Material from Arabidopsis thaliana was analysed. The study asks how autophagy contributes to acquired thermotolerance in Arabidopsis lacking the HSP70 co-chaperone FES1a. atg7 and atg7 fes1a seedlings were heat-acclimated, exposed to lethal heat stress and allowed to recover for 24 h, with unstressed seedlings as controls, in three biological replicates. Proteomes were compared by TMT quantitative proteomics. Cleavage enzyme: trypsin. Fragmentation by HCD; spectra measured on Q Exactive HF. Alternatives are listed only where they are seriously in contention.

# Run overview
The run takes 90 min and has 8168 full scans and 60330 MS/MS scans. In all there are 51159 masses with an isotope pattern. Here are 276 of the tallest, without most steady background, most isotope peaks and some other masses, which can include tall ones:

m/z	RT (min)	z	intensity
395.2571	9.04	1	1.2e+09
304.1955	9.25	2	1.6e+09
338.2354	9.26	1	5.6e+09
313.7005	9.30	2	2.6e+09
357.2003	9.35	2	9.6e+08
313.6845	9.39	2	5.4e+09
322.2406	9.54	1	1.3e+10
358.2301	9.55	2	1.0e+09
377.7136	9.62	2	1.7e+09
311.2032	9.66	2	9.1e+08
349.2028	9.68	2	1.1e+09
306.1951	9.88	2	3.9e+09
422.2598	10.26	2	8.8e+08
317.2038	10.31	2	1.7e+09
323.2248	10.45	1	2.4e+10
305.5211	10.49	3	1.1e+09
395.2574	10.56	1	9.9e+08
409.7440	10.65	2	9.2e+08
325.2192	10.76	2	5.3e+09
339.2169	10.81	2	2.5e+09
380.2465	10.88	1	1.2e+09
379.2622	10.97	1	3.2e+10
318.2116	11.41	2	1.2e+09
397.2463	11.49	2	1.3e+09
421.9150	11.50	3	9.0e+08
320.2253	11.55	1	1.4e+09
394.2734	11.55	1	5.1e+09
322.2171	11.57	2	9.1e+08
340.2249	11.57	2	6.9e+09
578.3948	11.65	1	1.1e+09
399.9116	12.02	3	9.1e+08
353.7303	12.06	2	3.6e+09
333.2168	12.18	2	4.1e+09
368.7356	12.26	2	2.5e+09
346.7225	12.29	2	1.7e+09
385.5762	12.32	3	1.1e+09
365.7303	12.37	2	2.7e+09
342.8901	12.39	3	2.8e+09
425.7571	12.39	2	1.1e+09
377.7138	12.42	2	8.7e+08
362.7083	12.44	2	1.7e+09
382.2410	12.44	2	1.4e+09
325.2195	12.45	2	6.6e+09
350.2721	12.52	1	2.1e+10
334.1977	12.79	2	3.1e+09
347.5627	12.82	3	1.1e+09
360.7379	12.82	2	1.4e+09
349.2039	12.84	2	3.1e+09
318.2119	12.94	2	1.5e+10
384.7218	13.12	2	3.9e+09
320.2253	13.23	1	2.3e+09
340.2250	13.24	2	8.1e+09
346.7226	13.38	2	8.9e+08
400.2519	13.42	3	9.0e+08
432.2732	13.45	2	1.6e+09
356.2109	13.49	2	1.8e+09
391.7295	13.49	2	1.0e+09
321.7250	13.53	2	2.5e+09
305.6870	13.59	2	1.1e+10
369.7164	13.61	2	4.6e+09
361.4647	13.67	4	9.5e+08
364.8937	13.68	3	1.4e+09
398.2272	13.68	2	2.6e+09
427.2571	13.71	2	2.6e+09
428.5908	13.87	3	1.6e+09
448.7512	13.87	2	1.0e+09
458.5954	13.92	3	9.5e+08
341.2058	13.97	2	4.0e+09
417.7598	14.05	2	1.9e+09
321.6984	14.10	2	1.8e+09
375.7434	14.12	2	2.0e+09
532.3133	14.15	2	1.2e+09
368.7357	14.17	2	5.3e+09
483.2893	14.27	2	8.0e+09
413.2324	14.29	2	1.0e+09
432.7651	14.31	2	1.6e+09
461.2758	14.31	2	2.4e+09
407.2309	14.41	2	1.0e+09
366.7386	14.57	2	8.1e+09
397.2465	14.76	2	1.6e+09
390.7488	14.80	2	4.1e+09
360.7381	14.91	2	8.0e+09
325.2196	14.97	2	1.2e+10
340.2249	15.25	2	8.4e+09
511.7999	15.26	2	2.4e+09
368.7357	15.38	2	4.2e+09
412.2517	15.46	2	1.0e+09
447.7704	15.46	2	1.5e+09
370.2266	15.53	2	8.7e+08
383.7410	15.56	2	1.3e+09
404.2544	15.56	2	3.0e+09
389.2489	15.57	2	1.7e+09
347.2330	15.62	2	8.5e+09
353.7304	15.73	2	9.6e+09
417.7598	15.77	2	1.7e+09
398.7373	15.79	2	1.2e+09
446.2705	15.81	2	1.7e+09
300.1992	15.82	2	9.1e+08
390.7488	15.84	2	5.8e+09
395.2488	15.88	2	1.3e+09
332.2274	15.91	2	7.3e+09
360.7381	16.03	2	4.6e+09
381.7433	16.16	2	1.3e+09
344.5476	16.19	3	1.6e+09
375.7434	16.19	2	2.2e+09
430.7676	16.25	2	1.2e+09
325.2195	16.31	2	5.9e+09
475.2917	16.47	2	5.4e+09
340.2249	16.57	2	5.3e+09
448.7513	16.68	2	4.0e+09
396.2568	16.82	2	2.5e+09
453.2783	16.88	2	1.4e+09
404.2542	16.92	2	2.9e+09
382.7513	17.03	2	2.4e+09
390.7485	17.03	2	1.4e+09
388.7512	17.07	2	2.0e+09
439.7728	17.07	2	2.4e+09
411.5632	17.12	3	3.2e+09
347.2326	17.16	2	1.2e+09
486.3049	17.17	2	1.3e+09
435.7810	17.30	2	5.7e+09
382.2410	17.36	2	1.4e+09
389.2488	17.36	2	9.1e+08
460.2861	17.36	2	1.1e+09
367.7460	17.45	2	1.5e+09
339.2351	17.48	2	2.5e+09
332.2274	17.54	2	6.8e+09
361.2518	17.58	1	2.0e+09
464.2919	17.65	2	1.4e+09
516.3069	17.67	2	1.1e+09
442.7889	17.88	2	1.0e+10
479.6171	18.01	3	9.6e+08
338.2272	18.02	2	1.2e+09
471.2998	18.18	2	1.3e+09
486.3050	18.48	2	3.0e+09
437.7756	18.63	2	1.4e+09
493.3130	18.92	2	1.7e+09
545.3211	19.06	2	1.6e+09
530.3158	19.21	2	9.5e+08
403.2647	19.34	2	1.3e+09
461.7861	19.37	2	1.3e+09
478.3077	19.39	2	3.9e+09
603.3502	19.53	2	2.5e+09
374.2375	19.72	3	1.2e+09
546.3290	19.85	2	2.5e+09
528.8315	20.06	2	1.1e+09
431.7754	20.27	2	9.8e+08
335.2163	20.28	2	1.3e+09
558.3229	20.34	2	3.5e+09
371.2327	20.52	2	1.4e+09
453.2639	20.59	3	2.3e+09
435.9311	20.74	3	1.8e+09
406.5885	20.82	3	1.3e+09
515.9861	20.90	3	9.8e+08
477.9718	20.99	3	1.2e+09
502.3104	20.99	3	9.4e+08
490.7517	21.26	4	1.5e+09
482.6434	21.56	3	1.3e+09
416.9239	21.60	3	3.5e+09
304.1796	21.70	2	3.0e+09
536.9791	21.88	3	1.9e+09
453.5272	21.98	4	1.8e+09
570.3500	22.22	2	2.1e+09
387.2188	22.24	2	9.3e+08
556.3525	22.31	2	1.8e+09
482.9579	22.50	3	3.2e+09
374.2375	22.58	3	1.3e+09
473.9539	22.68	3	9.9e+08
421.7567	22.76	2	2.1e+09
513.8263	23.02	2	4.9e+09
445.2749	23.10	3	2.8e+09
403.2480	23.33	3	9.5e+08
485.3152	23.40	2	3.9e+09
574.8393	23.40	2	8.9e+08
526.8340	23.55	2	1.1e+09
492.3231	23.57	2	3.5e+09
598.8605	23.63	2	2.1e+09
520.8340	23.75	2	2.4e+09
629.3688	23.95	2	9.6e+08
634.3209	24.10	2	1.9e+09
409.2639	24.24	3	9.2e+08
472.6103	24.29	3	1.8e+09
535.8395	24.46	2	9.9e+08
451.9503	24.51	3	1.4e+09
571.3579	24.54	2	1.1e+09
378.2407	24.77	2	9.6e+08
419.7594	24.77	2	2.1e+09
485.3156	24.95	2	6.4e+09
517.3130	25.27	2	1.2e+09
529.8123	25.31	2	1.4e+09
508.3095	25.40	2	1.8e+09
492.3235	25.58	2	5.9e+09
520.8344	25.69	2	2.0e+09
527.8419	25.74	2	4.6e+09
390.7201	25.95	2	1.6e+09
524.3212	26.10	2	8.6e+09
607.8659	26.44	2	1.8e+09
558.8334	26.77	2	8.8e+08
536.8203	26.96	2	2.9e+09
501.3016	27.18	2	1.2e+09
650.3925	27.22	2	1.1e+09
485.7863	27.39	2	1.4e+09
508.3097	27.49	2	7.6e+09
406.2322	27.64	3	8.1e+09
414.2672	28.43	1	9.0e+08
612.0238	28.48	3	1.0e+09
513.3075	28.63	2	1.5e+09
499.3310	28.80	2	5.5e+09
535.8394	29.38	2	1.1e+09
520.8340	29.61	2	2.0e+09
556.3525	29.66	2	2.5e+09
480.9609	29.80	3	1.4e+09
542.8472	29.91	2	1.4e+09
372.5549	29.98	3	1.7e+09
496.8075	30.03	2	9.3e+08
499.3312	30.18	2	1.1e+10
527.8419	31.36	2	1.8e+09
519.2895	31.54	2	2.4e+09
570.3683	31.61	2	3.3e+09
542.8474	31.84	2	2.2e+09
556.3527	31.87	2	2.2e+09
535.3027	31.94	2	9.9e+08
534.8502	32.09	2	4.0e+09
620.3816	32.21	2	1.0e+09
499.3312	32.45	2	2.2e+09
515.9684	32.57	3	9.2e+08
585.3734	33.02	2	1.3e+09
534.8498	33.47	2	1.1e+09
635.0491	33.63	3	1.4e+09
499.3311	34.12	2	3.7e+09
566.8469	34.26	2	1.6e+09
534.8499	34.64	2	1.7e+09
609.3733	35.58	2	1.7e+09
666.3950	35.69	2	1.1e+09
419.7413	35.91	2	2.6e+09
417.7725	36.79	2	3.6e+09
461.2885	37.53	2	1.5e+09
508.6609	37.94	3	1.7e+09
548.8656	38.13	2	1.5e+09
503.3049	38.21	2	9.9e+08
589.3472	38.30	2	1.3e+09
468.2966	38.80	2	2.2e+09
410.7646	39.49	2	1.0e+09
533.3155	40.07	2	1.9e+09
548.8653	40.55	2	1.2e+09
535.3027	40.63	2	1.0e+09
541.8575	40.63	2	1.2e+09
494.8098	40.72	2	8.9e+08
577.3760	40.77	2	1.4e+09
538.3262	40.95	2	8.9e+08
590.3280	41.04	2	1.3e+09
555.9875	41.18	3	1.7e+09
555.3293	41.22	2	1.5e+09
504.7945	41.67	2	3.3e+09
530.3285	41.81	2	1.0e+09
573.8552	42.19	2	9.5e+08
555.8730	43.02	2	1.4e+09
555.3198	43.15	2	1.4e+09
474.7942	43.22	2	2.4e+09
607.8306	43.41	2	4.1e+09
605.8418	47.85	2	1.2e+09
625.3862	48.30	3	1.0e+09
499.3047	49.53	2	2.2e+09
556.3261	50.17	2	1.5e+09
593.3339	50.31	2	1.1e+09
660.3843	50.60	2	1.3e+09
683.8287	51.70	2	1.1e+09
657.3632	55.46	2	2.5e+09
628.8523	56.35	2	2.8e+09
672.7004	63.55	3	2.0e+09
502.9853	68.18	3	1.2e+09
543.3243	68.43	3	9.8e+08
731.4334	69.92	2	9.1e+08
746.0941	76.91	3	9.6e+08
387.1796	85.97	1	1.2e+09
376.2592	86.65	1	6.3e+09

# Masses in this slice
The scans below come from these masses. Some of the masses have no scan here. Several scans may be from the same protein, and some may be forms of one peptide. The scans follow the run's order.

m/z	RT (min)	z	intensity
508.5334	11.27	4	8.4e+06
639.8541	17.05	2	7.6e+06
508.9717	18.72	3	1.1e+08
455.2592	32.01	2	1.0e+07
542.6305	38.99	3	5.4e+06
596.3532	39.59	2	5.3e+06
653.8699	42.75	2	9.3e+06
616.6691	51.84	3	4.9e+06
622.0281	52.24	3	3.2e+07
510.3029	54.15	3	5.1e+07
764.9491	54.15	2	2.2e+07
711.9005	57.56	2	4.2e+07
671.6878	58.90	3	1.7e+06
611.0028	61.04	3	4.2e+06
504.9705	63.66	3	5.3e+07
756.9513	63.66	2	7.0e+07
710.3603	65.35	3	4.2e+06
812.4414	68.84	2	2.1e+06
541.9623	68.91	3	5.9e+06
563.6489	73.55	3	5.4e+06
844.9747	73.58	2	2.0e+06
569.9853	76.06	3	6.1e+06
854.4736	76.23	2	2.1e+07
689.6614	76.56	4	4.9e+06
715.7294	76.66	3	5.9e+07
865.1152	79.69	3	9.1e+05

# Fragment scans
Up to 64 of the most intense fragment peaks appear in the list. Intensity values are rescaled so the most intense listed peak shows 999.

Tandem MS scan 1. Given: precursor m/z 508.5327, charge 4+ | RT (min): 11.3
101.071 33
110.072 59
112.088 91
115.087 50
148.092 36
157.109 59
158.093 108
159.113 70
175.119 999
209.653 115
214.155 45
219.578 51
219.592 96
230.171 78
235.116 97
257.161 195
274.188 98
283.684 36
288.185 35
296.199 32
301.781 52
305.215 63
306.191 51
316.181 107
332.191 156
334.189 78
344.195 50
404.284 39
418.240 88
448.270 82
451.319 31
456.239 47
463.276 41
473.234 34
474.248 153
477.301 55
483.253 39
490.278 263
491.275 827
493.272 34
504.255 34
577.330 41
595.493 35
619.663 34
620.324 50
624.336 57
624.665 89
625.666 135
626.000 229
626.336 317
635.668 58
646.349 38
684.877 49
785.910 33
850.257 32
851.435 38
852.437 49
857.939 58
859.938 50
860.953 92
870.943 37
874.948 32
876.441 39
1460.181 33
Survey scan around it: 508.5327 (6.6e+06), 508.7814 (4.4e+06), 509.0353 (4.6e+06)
Leading candidate: [+304.2071]-RSDSQSQTETK[+304.2071]R, 0.60
Source protein: Calmodulin-lysine N-methyltransferase (CaMKMT, F4JNX3), if the peptide is right
Assignments:
ion	m/z
y1	175.119
b3 2+	332.191
b6-H2O 2+	474.248
y1-NH3	158.093
immonium R-NH3	112.088
whole tag	305.215
y1-H2O	157.109
y9 2+	684.877
y7 2+	577.330
b6 2+	483.253
b3-NH3	646.349
y11 2+	785.910
immonium Q	101.071

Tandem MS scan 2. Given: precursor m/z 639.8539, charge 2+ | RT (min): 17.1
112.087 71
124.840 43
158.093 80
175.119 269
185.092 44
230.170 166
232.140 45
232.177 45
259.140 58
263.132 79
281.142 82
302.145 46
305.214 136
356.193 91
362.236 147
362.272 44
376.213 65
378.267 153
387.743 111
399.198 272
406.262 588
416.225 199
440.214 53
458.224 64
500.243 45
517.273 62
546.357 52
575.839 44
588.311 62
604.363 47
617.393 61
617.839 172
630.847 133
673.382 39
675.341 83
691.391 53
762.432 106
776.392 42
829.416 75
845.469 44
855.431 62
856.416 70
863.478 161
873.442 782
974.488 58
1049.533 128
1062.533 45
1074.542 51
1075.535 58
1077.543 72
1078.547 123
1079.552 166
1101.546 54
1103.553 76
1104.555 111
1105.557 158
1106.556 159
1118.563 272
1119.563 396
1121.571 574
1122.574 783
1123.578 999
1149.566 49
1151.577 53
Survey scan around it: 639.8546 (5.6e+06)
Leading candidate: [+304.2071]-TPTSATPSGR, 0.99
Source protein: Transcription factor GTE4 (GTE4, Q9LNC4)
Assignments:
ion	m/z
y9	873.442
b1	406.262
y4-NH3	399.198
y1	175.119
y4	416.225
b6	863.478
a1	378.267
whole tag	305.214
precursor-H2O 2+	630.847
b5	762.432
y7	675.341
y1-NH3	158.093
immonium R-NH3	112.087
y9-NH3	856.416
int. PTSAT	458.224
y6	588.311
y5	517.273
y9-H2O	855.431
y5 2+	259.140
b4	691.391
b3	604.363
y3-NH3	302.145
y5-NH3	500.243
y2	232.140
b6-H2O	845.469
y8	776.392
b4-H2O	673.382

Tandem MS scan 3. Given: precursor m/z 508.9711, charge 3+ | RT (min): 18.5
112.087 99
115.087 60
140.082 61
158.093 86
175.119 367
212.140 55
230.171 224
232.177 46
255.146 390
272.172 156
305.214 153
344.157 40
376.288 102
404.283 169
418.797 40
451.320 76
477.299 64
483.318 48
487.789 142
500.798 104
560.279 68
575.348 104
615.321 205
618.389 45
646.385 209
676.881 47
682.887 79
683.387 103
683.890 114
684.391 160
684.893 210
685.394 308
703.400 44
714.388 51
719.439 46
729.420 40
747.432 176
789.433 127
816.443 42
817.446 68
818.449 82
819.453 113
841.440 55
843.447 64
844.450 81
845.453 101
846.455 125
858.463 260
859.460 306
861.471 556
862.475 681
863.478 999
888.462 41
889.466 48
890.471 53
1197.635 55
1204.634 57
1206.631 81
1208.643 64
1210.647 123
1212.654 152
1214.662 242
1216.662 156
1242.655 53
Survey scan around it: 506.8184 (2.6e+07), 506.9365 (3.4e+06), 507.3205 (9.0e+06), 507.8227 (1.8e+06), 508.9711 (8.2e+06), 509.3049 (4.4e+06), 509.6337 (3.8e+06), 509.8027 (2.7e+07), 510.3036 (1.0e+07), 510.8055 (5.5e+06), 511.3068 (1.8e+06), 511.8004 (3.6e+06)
Leading candidate: [+304.2071]-VK[+304.2071]EQQER, 0.90
Source protein: Choline-phosphate cytidylyltransferase 1 (CCT1, Q9ZV56) (or a close relative)
Assignments:
ion	m/z
y1	175.119
b1	404.283
whole tag	305.214
a1	376.288
immonium R-NH3	112.087
y1-NH3	158.093
y4	560.279
b3 2+	483.318
b2 2+	418.797
Further peaks fit a co-eluting peptide: [+304.2071]-VGGGATPR, 2+, precursor 509.80. Ions: y2 272.172, b4 575.348, y7 615.321, b5 646.385, b6 747.432

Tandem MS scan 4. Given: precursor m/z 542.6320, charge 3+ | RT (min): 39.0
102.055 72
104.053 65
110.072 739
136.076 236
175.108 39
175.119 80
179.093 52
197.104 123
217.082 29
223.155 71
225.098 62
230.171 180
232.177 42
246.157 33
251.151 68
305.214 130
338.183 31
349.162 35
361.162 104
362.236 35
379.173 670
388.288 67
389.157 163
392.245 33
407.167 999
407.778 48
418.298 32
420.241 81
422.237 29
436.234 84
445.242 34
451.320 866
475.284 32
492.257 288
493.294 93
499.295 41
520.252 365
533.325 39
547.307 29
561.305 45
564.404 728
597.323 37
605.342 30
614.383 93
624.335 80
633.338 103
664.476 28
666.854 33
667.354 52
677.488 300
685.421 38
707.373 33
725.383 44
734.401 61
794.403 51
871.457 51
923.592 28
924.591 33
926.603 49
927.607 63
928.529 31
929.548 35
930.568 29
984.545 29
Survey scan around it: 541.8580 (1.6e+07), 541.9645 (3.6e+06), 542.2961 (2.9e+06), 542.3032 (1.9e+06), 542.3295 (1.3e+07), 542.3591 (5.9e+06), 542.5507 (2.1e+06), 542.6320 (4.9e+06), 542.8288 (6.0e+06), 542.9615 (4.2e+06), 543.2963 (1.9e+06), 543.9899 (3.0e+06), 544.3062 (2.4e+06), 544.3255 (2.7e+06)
Leading candidate: [+304.2071]-STMTSEAYK[+304.2071], 0.90
Source protein: Anthranilate synthase alpha subunit 2, chloroplastic (ASA2, P32069)
Assignments:
ion	m/z
y1	451.320
immonium Y	136.076
whole tag	305.214
b2	493.294
y2	614.383
b3	624.335
immonium E	102.055
immonium M	104.053
b5-H2O	794.403
b4	725.383
y3	685.421
b1	392.245
b4-H2O	707.373
b2-H2O	475.284

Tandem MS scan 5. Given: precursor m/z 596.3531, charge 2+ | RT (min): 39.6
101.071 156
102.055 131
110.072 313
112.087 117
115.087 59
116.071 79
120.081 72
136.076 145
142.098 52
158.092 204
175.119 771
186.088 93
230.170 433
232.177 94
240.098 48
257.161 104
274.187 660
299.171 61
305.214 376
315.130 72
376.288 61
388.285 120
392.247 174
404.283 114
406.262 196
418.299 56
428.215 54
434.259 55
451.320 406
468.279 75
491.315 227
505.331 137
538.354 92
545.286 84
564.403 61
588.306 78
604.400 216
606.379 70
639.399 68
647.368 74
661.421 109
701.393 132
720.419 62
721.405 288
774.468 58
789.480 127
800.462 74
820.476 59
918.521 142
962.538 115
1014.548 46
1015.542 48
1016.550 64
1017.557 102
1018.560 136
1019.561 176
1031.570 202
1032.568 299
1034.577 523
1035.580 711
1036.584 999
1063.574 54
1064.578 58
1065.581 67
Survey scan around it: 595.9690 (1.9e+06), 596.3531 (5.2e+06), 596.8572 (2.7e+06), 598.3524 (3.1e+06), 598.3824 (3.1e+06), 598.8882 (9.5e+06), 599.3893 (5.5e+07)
Leading candidate: [+304.2071]-SVLGQEVR, 0.99
Source protein: Small RNA degrading nuclease 3 (SDN3, Q8RXK2)
Assignments:
ion	m/z
y1	175.119
y2	274.187
whole tag	305.214
b2	491.315
b3	604.400
y1-NH3	158.092
b1	392.247
immonium Q	101.071
b6	918.521
y6	701.393
immonium E	102.055
b5	789.480
immonium R-NH3	112.087
b4	661.421
y2-NH3	257.161
y5	588.306
y7	800.462
int. GQE	315.130
int. LGQ	299.171
int. LGQE	428.215
Further peaks fit a co-eluting peptide: [+304.2071]-TVTDVAQQTSK[+304.2071], 3+, precursor 596.01. Ions: y1 451.320, b2 505.331, y2 538.354, b3 606.379, y3 639.399, b4 721.405, b5 820.476

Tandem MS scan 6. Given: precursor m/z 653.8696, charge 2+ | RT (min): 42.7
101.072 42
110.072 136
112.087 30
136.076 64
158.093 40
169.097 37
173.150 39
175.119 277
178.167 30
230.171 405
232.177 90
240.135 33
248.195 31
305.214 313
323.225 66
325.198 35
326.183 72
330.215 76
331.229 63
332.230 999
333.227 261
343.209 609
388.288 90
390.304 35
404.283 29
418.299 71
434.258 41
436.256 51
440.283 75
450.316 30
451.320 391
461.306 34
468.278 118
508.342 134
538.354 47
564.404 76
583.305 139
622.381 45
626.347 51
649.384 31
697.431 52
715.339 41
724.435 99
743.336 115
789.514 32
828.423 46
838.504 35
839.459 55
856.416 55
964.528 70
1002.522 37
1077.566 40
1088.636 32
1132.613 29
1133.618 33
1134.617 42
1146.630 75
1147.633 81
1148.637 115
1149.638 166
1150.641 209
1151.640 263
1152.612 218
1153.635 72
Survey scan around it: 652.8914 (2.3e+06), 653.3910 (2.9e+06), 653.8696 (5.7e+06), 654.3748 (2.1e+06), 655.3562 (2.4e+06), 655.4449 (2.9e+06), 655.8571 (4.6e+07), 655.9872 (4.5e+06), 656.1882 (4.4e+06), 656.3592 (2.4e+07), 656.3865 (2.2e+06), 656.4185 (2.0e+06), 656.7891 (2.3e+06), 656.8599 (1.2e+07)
Leading candidate: [+304.2071]-LGSSLSDPAR, 0.90
Source protein: Small RNA degrading nuclease 3 (SDN3, Q8RXK2)
Assignments:
ion	m/z
y3	343.209
whole tag	305.214
y1	175.119
y3-NH3	326.183
b1	418.299
b7	964.528
b9 13C2	1134.617
y1-NH3	158.093
y3-H2O	325.198
a1	390.304
b9 13C	1133.618
b4	649.384
immonium R-NH3	112.087
b9	1132.613

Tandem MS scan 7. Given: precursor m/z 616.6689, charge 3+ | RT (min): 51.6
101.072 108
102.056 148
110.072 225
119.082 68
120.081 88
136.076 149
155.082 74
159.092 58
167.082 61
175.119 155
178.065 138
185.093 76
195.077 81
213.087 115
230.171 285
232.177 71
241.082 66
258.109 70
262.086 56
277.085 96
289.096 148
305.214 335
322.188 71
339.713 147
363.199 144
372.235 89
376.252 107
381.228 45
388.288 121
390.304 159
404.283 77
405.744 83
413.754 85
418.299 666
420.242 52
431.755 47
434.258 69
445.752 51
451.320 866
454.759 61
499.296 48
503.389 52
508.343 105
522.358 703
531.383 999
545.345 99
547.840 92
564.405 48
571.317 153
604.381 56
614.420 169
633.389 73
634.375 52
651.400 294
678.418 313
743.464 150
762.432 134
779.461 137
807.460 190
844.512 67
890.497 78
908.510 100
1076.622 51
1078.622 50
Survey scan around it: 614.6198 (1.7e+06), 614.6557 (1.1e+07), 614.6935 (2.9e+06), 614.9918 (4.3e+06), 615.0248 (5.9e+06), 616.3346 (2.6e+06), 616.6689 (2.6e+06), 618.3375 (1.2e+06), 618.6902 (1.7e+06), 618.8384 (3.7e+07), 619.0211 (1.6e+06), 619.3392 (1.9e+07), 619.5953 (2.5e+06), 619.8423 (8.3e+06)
Leading candidate: [+304.2071]-LLM[+15.9949]ETC[+57.0215]QEAK[+304.2071] picked at isotope +1, 0.99
Source protein: Cysteine sulfinate desulfinase/cysteine desulfurase and related enzymes (At2g43945, F4IT21)
Assignments:
ion	m/z
b2	531.383
y1	451.320
y2	522.358
b1	418.299
whole tag	305.214
b3	678.418
y3	651.400
b4	807.460
b3-CH4SO	614.420
a1	390.304
b4-CH4SO	743.464
immonium E	102.056
int. C[+57.0215]Q	289.096
y4	779.461
y4-NH3	762.432
immonium Q	101.072
b5	908.510
int. M[+15.9949]E	277.085
b5-H2O	890.497
y3-H2O	633.389
int. QE	258.109
b5-CH4SO	844.512
int. TC[+57.0215]	262.086
a2	503.389
y3-NH3	634.375
y4-H2O 2+	381.228

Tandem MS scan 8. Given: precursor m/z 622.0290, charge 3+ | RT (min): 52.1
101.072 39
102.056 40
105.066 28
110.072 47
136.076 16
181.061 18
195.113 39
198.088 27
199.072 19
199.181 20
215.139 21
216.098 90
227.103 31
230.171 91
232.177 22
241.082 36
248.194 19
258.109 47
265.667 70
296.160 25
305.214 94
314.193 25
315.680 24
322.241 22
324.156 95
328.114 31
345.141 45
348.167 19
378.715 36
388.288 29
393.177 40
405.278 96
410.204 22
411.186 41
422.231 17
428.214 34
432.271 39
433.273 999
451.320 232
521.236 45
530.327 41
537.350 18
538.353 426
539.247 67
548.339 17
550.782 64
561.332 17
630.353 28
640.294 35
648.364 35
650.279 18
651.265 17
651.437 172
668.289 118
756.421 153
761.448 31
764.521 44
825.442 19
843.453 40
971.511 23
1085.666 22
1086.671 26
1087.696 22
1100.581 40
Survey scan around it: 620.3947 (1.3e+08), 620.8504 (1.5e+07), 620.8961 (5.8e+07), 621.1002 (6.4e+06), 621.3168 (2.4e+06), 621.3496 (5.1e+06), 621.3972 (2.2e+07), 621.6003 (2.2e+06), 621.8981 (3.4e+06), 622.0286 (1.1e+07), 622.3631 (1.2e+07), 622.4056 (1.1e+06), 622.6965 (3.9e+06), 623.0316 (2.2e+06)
Leading candidate: [+304.2071]-QPPESQELLSK[+304.2071], 0.99
Source protein: Cysteine sulfinate desulfinase/cysteine desulfurase and related enzymes (At2g43945, F4IT21)
Assignments:
ion	m/z
b1	433.273
y2	538.353
y1	451.320
y3	651.437
b4	756.421
int. PPESQE	668.289
a1	405.278
int. PPE	324.156
whole tag	305.214
int. SQ	216.098
int. PPESQ	539.247
int. QE	258.109
int. ESQ	345.141
y4	764.521
int. PPES	411.186
b2	530.327
immonium E	102.056
b5	843.453
immonium Q	101.072
int. PP	195.113
int. PE	227.103
int. SQ-H2O	198.088
b6	971.511
b5-H2O	825.442

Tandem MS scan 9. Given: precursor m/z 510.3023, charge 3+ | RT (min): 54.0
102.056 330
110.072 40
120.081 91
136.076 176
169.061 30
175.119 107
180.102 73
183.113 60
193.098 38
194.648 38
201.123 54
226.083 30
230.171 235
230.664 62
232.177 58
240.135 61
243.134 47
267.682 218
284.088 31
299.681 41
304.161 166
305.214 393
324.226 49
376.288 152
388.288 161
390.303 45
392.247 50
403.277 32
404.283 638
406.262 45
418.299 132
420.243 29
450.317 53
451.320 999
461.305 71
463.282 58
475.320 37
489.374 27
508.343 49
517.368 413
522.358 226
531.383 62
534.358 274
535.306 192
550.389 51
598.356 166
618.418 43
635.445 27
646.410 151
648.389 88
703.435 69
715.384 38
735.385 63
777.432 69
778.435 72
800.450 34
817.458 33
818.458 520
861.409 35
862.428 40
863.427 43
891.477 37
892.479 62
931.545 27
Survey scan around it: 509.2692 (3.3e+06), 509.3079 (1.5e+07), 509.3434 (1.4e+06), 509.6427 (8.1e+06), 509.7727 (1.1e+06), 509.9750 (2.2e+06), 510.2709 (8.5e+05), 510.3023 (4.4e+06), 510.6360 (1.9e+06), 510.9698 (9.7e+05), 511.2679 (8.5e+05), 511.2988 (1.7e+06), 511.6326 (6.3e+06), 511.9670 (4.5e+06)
Leading candidate: [+304.2071]-VIEGDLM[+15.9949]K[+304.2071], 0.95
Source protein: MLP-like protein 34 (MLP34, Q9SSK7) (or a close relative)
Assignments:
ion	m/z
y1	451.320
b1	404.283
b5	818.458
b2	517.368
whole tag	305.214
immonium E	102.056
y2-CH4SO	534.358
y2-CH4SO 2+	267.682
y2	598.356
a1	376.288
b3	646.410
b4	703.435
int. IE	243.134
a3	618.418
y2 2+	299.681
b5-H2O	800.450
b6	931.545
a2	489.374

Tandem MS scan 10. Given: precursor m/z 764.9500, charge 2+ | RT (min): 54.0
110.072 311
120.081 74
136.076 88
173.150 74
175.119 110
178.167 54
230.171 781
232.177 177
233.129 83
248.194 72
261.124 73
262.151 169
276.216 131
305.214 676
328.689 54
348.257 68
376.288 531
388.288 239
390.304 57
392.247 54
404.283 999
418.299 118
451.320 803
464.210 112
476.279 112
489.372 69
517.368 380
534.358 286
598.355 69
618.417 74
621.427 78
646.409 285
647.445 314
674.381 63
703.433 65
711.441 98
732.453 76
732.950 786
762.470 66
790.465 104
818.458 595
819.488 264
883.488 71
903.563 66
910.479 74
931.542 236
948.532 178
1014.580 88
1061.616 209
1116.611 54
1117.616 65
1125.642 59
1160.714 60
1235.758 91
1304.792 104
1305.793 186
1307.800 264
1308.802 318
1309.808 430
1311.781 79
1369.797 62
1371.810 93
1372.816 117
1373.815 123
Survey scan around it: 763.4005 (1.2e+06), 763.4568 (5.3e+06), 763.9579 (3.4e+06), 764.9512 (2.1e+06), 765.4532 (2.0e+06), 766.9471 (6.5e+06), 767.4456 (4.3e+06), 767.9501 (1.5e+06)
The same neutral mass as scan 9, in a different charge state and at about the same time. The peaks in common include that scan's b1, b2, b3, b4, b5, b6, y1 and y2.
Leading candidate: [+304.2071]-VIEGDLM[+15.9949]K[+304.2071], 0.95
Source protein: MLP-like protein 34 (MLP34, Q9SSK7) (or a close relative)
Assignments:
ion	m/z
b1	404.283
y1	451.320
precursor-CH4SO 2+	732.950
whole tag	305.214
b5	818.458
a1	376.288
b2	517.368
y3-CH4SO	647.445
y2-CH4SO	534.358
b3	646.409
y5-CH4SO	819.488
b6	931.542
y7-CH4SO	1061.616
y6-CH4SO	948.532
a5	790.465
y3	711.441
b7-CH4SO	1014.580
a3	618.417
y5	883.488
y2	598.355
a2	489.372
y4-CH4SO	762.470
b4	703.433

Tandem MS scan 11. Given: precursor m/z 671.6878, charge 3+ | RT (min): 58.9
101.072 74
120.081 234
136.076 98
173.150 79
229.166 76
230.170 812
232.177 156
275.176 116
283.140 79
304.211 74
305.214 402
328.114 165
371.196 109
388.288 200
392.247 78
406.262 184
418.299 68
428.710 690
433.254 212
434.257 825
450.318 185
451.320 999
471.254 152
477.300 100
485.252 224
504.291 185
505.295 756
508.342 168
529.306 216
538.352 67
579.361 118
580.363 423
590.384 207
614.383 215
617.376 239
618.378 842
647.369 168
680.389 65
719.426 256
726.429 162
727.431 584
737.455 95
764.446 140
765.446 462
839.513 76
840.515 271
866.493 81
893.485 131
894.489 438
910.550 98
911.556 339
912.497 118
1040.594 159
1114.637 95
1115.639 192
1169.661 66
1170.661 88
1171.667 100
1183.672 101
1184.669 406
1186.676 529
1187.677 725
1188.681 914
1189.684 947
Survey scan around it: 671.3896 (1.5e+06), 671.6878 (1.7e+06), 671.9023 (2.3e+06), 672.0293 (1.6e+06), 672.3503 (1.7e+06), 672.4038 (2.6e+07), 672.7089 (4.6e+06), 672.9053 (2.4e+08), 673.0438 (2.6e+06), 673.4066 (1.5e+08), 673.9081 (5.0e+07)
Leading candidate: [+304.2071]-SHPDDIMAEVYK[+304.2071], 0.90
Source protein: Cathepsin B-like protease 2 (CATHB2, Q93VC9)
Assignments:
ion	m/z
y1	451.320
b5 2+	428.710
whole tag	305.214
b6 2+	485.252
b2	529.306
y2	614.383
b4 2+	371.196
immonium Y	136.076
b1	392.247

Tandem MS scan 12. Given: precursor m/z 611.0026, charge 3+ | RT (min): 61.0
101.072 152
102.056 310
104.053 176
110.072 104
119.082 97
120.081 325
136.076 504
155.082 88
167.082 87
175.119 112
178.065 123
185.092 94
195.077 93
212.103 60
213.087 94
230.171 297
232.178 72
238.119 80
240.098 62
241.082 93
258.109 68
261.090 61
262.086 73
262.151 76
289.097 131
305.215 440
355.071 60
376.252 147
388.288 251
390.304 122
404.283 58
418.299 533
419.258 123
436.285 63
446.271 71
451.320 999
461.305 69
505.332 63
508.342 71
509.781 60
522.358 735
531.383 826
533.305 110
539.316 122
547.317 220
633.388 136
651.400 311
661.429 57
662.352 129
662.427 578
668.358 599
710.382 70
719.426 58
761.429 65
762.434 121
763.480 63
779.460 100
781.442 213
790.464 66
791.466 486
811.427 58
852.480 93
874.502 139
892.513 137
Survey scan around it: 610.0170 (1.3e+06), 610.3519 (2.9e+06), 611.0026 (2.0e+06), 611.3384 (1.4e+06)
Leading candidate: [+304.2071]-LLMETC[+57.0215]QEAK[+304.2071], 0.99
Source protein: Cysteine sulfinate desulfinase/cysteine desulfurase and related enzymes (At2g43945, F4IT21)
Assignments:
ion	m/z
y1	451.320
b2	531.383
y2	522.358
b3	662.427
b1	418.299
b4	791.466
whole tag	305.215
y3	651.400
immonium E	102.056
immonium M	104.053
immonium Q	101.072
b5-H2O	874.502
b5	892.513
y3-H2O	633.388
int. C[+57.0215]Q	289.097
a1	390.304
y4-NH3	762.434
y4	779.460
int. TC[+57.0215]	262.086
int. QE	258.109
y2-NH3	505.332
int. QE-H2O	240.098
int. ME	261.090

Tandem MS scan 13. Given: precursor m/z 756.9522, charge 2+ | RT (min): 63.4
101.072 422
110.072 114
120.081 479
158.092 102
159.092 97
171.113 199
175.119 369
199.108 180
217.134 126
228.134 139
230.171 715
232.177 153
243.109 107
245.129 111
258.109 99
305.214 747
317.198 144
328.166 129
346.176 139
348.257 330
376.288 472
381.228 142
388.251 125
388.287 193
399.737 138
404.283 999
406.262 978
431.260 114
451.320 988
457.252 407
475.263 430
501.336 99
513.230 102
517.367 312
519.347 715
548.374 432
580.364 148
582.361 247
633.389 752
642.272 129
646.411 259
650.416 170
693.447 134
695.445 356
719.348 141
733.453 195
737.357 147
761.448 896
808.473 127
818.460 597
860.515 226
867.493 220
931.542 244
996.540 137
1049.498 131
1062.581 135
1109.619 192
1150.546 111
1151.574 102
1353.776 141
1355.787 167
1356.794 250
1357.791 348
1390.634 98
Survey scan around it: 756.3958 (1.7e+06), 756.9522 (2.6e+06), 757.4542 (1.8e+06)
Against scan 9, the neutral mass is about 16.00 Da lighter. The peaks in common include that scan's b1, b2, b3, b5, b6 and y1. Moved by the same mass: scan 9's y2 to 582.361.
Leading candidate: [+304.2071]-VIEGDLMK[+304.2071], 0.95
Source protein: MLP-like protein 34 (MLP34, Q9SSK7) (or a close relative)
Assignments:
ion	m/z
b1	404.283
y1	451.320
whole tag	305.214
b5	818.460
a1	376.288
y3	695.445
b2	517.367
b3	646.411
y2	582.361
b6	931.542
y5	867.493
y7	1109.619
y6	996.540
b7	1062.581

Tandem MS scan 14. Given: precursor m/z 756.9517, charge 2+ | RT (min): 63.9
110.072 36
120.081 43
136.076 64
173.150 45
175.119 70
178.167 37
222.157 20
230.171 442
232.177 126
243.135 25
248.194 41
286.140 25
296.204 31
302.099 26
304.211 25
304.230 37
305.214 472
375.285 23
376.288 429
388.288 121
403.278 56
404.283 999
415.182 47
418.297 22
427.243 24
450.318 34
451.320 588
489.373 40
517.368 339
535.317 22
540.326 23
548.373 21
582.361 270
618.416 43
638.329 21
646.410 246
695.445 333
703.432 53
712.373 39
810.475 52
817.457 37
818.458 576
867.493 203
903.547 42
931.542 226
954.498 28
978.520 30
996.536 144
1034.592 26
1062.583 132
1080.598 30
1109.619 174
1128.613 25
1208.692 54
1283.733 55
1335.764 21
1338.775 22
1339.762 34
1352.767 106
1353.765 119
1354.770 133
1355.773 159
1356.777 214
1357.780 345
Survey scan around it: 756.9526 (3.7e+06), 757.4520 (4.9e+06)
Same precursor as scan 13. The peaks in common include that scan's b6, b7, y1, y2, y3, y5, y6 and y7.
Leading candidate: [+304.2071]-VIEGDLMK[+304.2071], 0.95
Source protein: MLP-like protein 34 (MLP34, Q9SSK7) (or a close relative)
Assignments:
ion	m/z
b1	404.283
y1	451.320
b5	818.458
whole tag	305.214
a1	376.288
b2	517.368
y3	695.445
y2	582.361
b3	646.410
b6	931.542
y5	867.493
y7	1109.619
y6	996.536
b7	1062.583
b4	703.432
y4	810.475
int. IEGD	415.182
a3	618.416
a6	903.547
a2	489.373
y6-H2O	978.520
a7	1034.592
int. EGD	302.099
int. IE	243.135
int. GDL	286.140

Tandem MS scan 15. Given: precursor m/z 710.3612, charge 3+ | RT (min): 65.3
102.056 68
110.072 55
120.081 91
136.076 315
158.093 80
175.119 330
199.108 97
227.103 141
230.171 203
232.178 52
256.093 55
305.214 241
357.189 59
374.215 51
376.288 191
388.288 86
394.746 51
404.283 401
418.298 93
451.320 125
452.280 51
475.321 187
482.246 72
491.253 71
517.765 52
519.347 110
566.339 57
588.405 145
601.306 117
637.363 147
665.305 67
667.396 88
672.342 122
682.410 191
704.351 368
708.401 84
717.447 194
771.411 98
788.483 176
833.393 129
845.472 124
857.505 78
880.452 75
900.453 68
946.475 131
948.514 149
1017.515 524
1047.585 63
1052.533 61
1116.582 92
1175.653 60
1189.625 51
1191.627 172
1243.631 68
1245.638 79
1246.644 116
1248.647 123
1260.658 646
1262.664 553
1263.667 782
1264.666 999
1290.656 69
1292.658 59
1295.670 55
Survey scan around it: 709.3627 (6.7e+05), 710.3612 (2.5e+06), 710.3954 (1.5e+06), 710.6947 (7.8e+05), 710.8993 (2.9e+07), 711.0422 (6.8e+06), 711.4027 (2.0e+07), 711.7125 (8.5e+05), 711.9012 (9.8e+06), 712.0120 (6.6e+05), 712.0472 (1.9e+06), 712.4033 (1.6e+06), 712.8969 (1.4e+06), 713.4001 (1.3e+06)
Leading candidate: [+304.2071]-FANAGDTALEVAGNTAM[+15.9949]R, 0.90
Source protein: At4g25680 (At4g25680, Q9SZZ6)
Assignments:
ion	m/z
precursor-H2O 3+	704.351
y1	175.119
whole tag	305.214
b3	637.363
y7-CH4SO	672.342
y6-CH4SO	601.306
y8-CH4SO	771.411
immonium F	120.081
b4	708.401
y1-NH3	158.093
b6	880.452
y9-CH4SO	900.453
immonium E	102.056
y6	665.305
b8	1052.533
b1	452.280
Further peaks fit a co-eluting peptide: [+304.2071]-VALEAC[+57.0215]VQAR, 2+, precursor 710.90. Ions: y3 374.215, b2 475.321, b3 588.405, b4 717.447, b5 788.483, y7 833.393, y8 946.475, b6 948.514, y9 1017.515, b7 1047.585

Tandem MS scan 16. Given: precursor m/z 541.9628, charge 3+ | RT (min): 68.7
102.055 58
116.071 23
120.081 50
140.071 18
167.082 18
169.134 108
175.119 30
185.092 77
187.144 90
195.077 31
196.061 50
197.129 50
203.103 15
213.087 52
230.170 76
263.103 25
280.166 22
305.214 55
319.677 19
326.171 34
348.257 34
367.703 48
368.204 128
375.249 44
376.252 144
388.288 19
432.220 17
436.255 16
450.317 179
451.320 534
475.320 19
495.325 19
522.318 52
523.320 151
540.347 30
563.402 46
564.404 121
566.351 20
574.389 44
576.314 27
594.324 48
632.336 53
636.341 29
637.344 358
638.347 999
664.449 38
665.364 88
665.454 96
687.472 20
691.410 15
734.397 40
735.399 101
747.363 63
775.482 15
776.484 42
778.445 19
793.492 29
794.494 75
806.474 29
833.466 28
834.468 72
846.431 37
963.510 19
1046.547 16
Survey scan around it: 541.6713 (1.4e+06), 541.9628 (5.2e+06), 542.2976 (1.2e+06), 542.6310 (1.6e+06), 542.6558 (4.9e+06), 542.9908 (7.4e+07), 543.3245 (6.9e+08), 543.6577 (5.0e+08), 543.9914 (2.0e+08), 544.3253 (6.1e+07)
Leading candidate: [+304.2071]-MGTAIVDSIQER, 0.90
Source protein: Choline-phosphate cytidylyltransferase 1 (CCT1, Q9ZV56)
Assignments:
ion	m/z
b4	665.364
y6	747.363
immonium E	102.055
whole tag	305.214
y5	632.336
b3	594.324
y7	846.431
y1	175.119
b3-H2O	576.314
b5	778.445
y3	432.220
b1	436.255

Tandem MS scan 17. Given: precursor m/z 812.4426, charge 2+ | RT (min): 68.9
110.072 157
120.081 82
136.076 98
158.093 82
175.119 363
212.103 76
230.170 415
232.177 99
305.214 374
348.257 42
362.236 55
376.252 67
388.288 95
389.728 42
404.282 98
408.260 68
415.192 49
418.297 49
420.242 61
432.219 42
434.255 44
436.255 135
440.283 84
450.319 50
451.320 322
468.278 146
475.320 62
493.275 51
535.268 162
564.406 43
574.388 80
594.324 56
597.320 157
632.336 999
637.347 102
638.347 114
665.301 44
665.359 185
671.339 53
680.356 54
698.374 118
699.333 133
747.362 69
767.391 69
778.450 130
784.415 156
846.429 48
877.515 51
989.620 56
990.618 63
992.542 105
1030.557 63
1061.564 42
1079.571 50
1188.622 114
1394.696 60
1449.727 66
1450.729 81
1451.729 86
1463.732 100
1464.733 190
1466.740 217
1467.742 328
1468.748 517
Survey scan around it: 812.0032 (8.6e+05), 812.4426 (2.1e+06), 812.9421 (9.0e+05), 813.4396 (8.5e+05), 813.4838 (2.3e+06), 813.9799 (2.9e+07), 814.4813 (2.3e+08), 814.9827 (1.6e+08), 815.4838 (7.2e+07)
The same neutral mass as scan 16, in a different charge state and at about the same time. Recurring here: that scan's b3, b4, b5, y1, y3, y5, y6 and y7.
Leading candidate: [+304.2071]-MGTAIVDSIQER, 0.99
Source protein: Choline-phosphate cytidylyltransferase 1 (CCT1, Q9ZV56)
Assignments:
ion	m/z
y5	632.336
whole tag	305.214
y1	175.119
b4	665.359
b1	436.255
b5	778.450
y11	1188.622
b7	992.542
y1-NH3	158.093
y6	747.362
a1	408.260
y9	1030.557
b3	594.324
b2	493.275
b6	877.515
b8	1079.571
y3-NH3	415.192
y7	846.429
b8-H2O	1061.564
y3	432.219

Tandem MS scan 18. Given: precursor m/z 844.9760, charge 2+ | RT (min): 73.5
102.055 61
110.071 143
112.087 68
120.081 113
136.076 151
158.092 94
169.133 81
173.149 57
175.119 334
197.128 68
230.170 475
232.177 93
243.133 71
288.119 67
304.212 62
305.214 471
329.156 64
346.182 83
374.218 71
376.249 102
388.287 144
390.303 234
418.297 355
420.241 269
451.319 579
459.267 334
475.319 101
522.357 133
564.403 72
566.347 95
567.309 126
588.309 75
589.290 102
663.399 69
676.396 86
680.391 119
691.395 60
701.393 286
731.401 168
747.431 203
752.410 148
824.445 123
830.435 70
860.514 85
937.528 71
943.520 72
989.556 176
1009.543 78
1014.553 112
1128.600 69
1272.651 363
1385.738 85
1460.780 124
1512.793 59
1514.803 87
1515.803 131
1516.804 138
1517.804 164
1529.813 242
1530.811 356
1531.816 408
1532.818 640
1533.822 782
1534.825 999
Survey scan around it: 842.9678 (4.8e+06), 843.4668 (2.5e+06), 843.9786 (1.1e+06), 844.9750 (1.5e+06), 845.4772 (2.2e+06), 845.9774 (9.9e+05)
Leading candidate: [+304.2071]-DFLSGIGEDK[+304.2071], 0.90
Source protein: Tubulin--tyrosine ligase-like protein 12 SET-like domain-containing protein (C24_LOCUS6686, A0A5S9WV66)
Assignments:
ion	m/z
y1	451.319
whole tag	305.214
b1	420.241
y4	752.410
b2	567.309
b5	824.445
b3	680.391
immonium F	120.081
y2	566.347
y7	1009.543
b6	937.528
immonium E	102.055

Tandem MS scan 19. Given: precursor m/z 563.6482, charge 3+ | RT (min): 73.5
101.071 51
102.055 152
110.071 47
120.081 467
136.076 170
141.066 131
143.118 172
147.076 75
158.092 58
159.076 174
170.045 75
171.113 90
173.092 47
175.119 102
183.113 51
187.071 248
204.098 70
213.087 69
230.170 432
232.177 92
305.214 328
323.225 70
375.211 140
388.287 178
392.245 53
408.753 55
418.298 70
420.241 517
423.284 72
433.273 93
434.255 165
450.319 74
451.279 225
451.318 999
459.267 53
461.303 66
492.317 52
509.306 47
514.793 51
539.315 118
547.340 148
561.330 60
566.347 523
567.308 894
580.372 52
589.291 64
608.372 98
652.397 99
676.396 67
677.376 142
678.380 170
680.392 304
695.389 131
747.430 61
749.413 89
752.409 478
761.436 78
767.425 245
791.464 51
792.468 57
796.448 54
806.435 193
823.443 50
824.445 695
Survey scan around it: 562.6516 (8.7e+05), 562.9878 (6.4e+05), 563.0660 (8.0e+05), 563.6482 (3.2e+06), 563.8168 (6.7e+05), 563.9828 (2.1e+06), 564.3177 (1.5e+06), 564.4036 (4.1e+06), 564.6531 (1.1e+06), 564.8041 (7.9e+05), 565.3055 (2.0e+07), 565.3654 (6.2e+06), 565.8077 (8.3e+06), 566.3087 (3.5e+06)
The same neutral mass as scan 18, at another charge and at about the same time. The peaks in common include that scan's b1, b2, b3, b5, y1, y2 and y4.
Leading candidate: [+304.2071]-DFLSGIGEDK[+304.2071], 0.99
Source protein: Tubulin--tyrosine ligase-like protein 12 SET-like domain-containing protein (C24_LOCUS6686, A0A5S9WV66)
Assignments:
ion	m/z
y1	451.318
b2	567.308
b5	824.445
y2	566.347
b1	420.241
y4	752.409
immonium F	120.081
whole tag	305.214
b3	680.392
int. GE	187.071
b4	767.425
b5-H2O	806.435
int. GE-CO	159.076
int. GI-CO	143.118
immonium E	102.055
y3-H2O	677.376
y3	695.389
a2	539.315
a3	652.397
int. GI	171.113
b4-H2O	749.413
a5	796.448
a1	392.245

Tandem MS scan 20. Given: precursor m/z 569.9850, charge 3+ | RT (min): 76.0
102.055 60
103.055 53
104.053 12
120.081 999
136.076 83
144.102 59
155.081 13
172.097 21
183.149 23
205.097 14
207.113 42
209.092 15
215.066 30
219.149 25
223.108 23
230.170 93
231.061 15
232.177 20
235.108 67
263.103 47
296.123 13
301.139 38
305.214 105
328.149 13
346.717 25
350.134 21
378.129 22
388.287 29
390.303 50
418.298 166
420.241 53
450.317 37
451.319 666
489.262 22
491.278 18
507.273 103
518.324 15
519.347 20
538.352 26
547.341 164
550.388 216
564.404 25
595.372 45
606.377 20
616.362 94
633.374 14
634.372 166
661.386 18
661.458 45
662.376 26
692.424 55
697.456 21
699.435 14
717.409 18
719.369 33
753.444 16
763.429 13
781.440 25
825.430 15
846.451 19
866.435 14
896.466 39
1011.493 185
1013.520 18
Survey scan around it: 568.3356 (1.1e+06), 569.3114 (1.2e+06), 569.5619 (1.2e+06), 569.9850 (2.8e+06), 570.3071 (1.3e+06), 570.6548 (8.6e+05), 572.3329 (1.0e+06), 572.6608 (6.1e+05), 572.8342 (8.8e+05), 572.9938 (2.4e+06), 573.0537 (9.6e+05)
Leading candidate: [+304.2071]-IESFDDFVK[+304.2071], 0.99
Source protein: Tubulin--tyrosine ligase-like protein 12 SET-like domain-containing protein (C24_LOCUS6686, A0A5S9WV66)
Assignments:
ion	m/z
immonium F	120.081
y1	451.319
y2	550.388
b6	1011.493
b1	418.298
b3	634.372
b2	547.341
whole tag	305.214
b3-H2O	616.362
int. SF	235.108
immonium E	102.055
a1	390.303
int. FD	263.103
int. SF-CO	207.113
b5	896.466
b4	781.440
int. FDD	378.129
y3	697.456
int. SFD	350.134
a2	519.347
a3	606.377
a4	753.444
int. DD	231.061
b4-H2O	763.429

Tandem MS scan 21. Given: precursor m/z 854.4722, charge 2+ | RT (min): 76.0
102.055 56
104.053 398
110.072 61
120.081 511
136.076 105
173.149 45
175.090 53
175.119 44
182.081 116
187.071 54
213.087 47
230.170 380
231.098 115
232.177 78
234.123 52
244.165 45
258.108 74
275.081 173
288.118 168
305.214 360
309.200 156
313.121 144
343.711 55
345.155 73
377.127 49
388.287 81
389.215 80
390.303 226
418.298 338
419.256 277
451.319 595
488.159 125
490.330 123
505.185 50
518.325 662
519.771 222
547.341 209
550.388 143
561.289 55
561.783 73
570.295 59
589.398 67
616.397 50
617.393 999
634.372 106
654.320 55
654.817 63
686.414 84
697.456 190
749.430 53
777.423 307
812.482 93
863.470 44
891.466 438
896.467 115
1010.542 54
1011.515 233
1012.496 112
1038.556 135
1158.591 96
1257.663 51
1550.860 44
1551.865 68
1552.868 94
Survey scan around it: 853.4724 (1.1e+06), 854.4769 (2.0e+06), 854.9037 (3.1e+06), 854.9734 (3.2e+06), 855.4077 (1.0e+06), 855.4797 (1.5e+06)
The same neutral mass as scan 20, at another charge and at about the same time. Shared peaks include that scan's b1, b2, b3, b5, y1, y2 and y3.
Leading candidate: [+304.2071]-IESFDDFVK[+304.2071], 0.99
Source protein: Tubulin--tyrosine ligase-like protein 12 SET-like domain-containing protein (C24_LOCUS6686, A0A5S9WV66)
Assignments:
ion	m/z
y1	451.319
immonium F	120.081
whole tag	305.214
b1	418.298
a1	390.303
b2	547.341
y3	697.456
y2	550.388
b5	896.467
b3	634.372
y4	812.482
immonium E	102.055

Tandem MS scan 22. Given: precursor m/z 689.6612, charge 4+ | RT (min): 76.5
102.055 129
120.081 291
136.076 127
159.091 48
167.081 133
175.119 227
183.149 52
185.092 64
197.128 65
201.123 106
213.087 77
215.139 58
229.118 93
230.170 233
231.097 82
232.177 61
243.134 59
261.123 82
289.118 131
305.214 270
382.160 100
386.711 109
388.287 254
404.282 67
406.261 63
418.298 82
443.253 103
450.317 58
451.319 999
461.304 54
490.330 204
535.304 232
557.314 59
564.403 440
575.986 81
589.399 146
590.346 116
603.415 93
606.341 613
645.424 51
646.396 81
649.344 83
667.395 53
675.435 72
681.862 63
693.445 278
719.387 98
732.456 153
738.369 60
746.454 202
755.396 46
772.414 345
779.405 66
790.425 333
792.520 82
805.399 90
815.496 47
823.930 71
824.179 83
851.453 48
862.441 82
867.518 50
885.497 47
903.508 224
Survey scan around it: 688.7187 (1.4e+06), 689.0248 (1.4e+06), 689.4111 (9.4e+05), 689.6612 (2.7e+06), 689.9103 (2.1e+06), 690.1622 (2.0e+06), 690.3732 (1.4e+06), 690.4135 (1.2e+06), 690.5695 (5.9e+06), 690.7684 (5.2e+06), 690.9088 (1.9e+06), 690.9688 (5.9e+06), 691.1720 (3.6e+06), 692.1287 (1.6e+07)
Leading candidate: [+304.2071]-TEAPSLVGK[+304.2071]LETEVEIK[+304.2071], 0.99
Source protein: MLP-like protein 34 (MLP34, Q9SSK7)
Assignments:
ion	m/z
y1	451.319
b3	606.341
y2	564.403
b5-H2O	772.414
b5	790.425
y3	693.445
whole tag	305.214
b2	535.304
b6	903.508
int. GK[+304.2071]	490.330
b9 2+	746.454
int. GK[+304.2071]LE	732.456
int. VGK[+304.2071]	589.399
int. PS-H2O	167.081
immonium E	102.055
int. SL	201.123
int. GK[+304.2071]L	603.415
int. EV	229.118
y4	792.520
int. ET	231.097
int. ET-H2O	213.087
y3-H2O	675.435
int. PS	185.092
b1	406.261
int. LE	243.134
int. LE-CO	215.139
b11 2+	867.518
b6-H2O	885.497

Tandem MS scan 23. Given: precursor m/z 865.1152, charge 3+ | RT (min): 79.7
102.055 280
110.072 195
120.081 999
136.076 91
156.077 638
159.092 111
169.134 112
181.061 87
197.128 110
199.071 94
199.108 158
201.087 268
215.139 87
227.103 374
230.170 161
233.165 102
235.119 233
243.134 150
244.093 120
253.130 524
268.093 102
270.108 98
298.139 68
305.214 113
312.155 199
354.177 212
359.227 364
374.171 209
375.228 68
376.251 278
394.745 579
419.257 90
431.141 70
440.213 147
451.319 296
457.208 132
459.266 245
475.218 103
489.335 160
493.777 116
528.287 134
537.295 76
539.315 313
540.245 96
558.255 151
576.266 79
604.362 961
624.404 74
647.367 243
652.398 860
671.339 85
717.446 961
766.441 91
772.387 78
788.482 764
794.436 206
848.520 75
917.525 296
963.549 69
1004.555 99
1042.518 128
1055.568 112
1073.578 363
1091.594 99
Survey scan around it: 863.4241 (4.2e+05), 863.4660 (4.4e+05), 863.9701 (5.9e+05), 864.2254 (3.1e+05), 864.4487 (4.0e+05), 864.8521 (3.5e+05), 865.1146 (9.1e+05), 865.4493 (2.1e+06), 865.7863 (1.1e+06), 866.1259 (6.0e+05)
Leading candidate: [+304.2071]-AIDLAESSFLEAPEFTTITPH, 0.99
Source protein: Anthranilate synthase alpha subunit 2, chloroplastic (ASA2, P32069)
Assignments:
ion	m/z
immonium F	120.081
b4	717.446
b3	604.362
b5	788.482
y1	156.077
y2	253.130
int. PE	227.103
b8-H2O	1073.578
b6	917.525
immonium E	102.055
b1	376.251
int. AE	201.087
y2-H2O	235.119
y3	354.177
int. PEF	374.171
immonium H	110.072
b2	489.335
int. TP	199.108
int. LE	243.134
y9	1042.518
whole tag	305.214
int. TI-H2O	197.128
int. PEFT	475.218
b8	1091.594
b7	1004.555
int. TI	215.139
int. PEFTT	576.266
int. EAP	298.139

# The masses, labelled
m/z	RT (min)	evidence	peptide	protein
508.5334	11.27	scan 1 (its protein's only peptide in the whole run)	[+304.2071]-RSDSQSQTETK[+304.2071]R (uncertain)	CaMKMT, if the peptide is right (rests on one peptide)
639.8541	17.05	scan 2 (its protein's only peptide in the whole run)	[+304.2071]-TPTSATPSGR	GTE4 (rests on one peptide)
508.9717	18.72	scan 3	[+304.2071]-VK[+304.2071]EQQER	CCT1 (or a close relative)
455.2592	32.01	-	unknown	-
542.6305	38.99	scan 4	[+304.2071]-STMTSEAYK[+304.2071]	ASA2
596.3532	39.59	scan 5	[+304.2071]-SVLGQEVR	SDN3
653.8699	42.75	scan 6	[+304.2071]-LGSSLSDPAR	SDN3
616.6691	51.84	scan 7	[+304.2071]-LLM[+15.9949]ETC[+57.0215]QEAK[+304.2071] picked at isotope +1	Cysteine sulfinate desulfinase/cysteine desulfurase and related enzymes (F4IT21)
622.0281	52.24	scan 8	[+304.2071]-QPPESQELLSK[+304.2071]	Cysteine sulfinate desulfinase/cysteine desulfurase and related enzymes (F4IT21)
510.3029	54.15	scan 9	[+304.2071]-VIEGDLM[+15.9949]K[+304.2071]	MLP34 (or a close relative)
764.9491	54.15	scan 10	[+304.2071]-VIEGDLM[+15.9949]K[+304.2071]	MLP34 (or a close relative)
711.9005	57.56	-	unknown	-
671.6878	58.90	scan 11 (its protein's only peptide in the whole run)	[+304.2071]-SHPDDIMAEVYK[+304.2071]	CATHB2 (rests on one peptide)
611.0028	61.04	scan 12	[+304.2071]-LLMETC[+57.0215]QEAK[+304.2071]	Cysteine sulfinate desulfinase/cysteine desulfurase and related enzymes (F4IT21)
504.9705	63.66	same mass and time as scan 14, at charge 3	[+304.2071]-VIEGDLMK[+304.2071]	MLP34 (or a close relative)
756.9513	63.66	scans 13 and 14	[+304.2071]-VIEGDLMK[+304.2071]	MLP34 (or a close relative)
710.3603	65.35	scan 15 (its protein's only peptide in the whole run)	[+304.2071]-FANAGDTALEVAGNTAM[+15.9949]R	At4g25680 (Q9SZZ6) (rests on one peptide)
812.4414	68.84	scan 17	[+304.2071]-MGTAIVDSIQER	CCT1
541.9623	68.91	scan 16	[+304.2071]-MGTAIVDSIQER	CCT1
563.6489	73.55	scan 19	[+304.2071]-DFLSGIGEDK[+304.2071]	Tubulin--tyrosine ligase-like protein 12 SET-like domain-containing protein (A0A5S9WV66)
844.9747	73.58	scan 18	[+304.2071]-DFLSGIGEDK[+304.2071]	Tubulin--tyrosine ligase-like protein 12 SET-like domain-containing protein (A0A5S9WV66)
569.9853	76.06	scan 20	[+304.2071]-IESFDDFVK[+304.2071]	Tubulin--tyrosine ligase-like protein 12 SET-like domain-containing protein (A0A5S9WV66)
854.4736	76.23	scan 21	[+304.2071]-IESFDDFVK[+304.2071]	Tubulin--tyrosine ligase-like protein 12 SET-like domain-containing protein (A0A5S9WV66)
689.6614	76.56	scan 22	[+304.2071]-TEAPSLVGK[+304.2071]LETEVEIK[+304.2071]	MLP34
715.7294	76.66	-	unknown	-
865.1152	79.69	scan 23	[+304.2071]-AIDLAESSFLEAPEFTTITPH	ASA2

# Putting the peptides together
- Scans 3, 16 and 17: 2 peptides of Choline-phosphate cytidylyltransferase 1 (CCT1, Q9ZV56). These scans cover residues 214-220 and 257-268 of its 332 residues. 1 of the peptides could also come from a close relative.
- Scans 4 and 23: 2 peptides of Anthranilate synthase alpha subunit 2, chloroplastic (ASA2, P32069). These scans cover residues 315-323 and 597-617 of its 621 residues.
- Scans 5 and 6: 2 peptides of Small RNA degrading nuclease 3 (SDN3, Q8RXK2). These scans cover residues 43-52 and 270-277 of its 782 residues.
- Scans 7, 8 and 12: 2 peptides of Cysteine sulfinate desulfinase/cysteine desulfurase and related enzymes (At2g43945, F4IT21). These scans cover residues 215-225 and 268-277 of its 289 residues.
- Scans 9, 10, 13, 14 and 22: 2 peptides of MLP-like protein 34 (MLP34, Q9SSK7). These scans cover residues 4-20 and 93-100 of its 316 residues. 1 of the peptides could also come from a close relative.
- Scans 18, 19, 20 and 21: 2 peptides of Tubulin--tyrosine ligase-like protein 12 SET-like domain-containing protein (C24_LOCUS6686, A0A5S9WV66). These scans cover residues 4-12 and 464-473 of its 857 residues.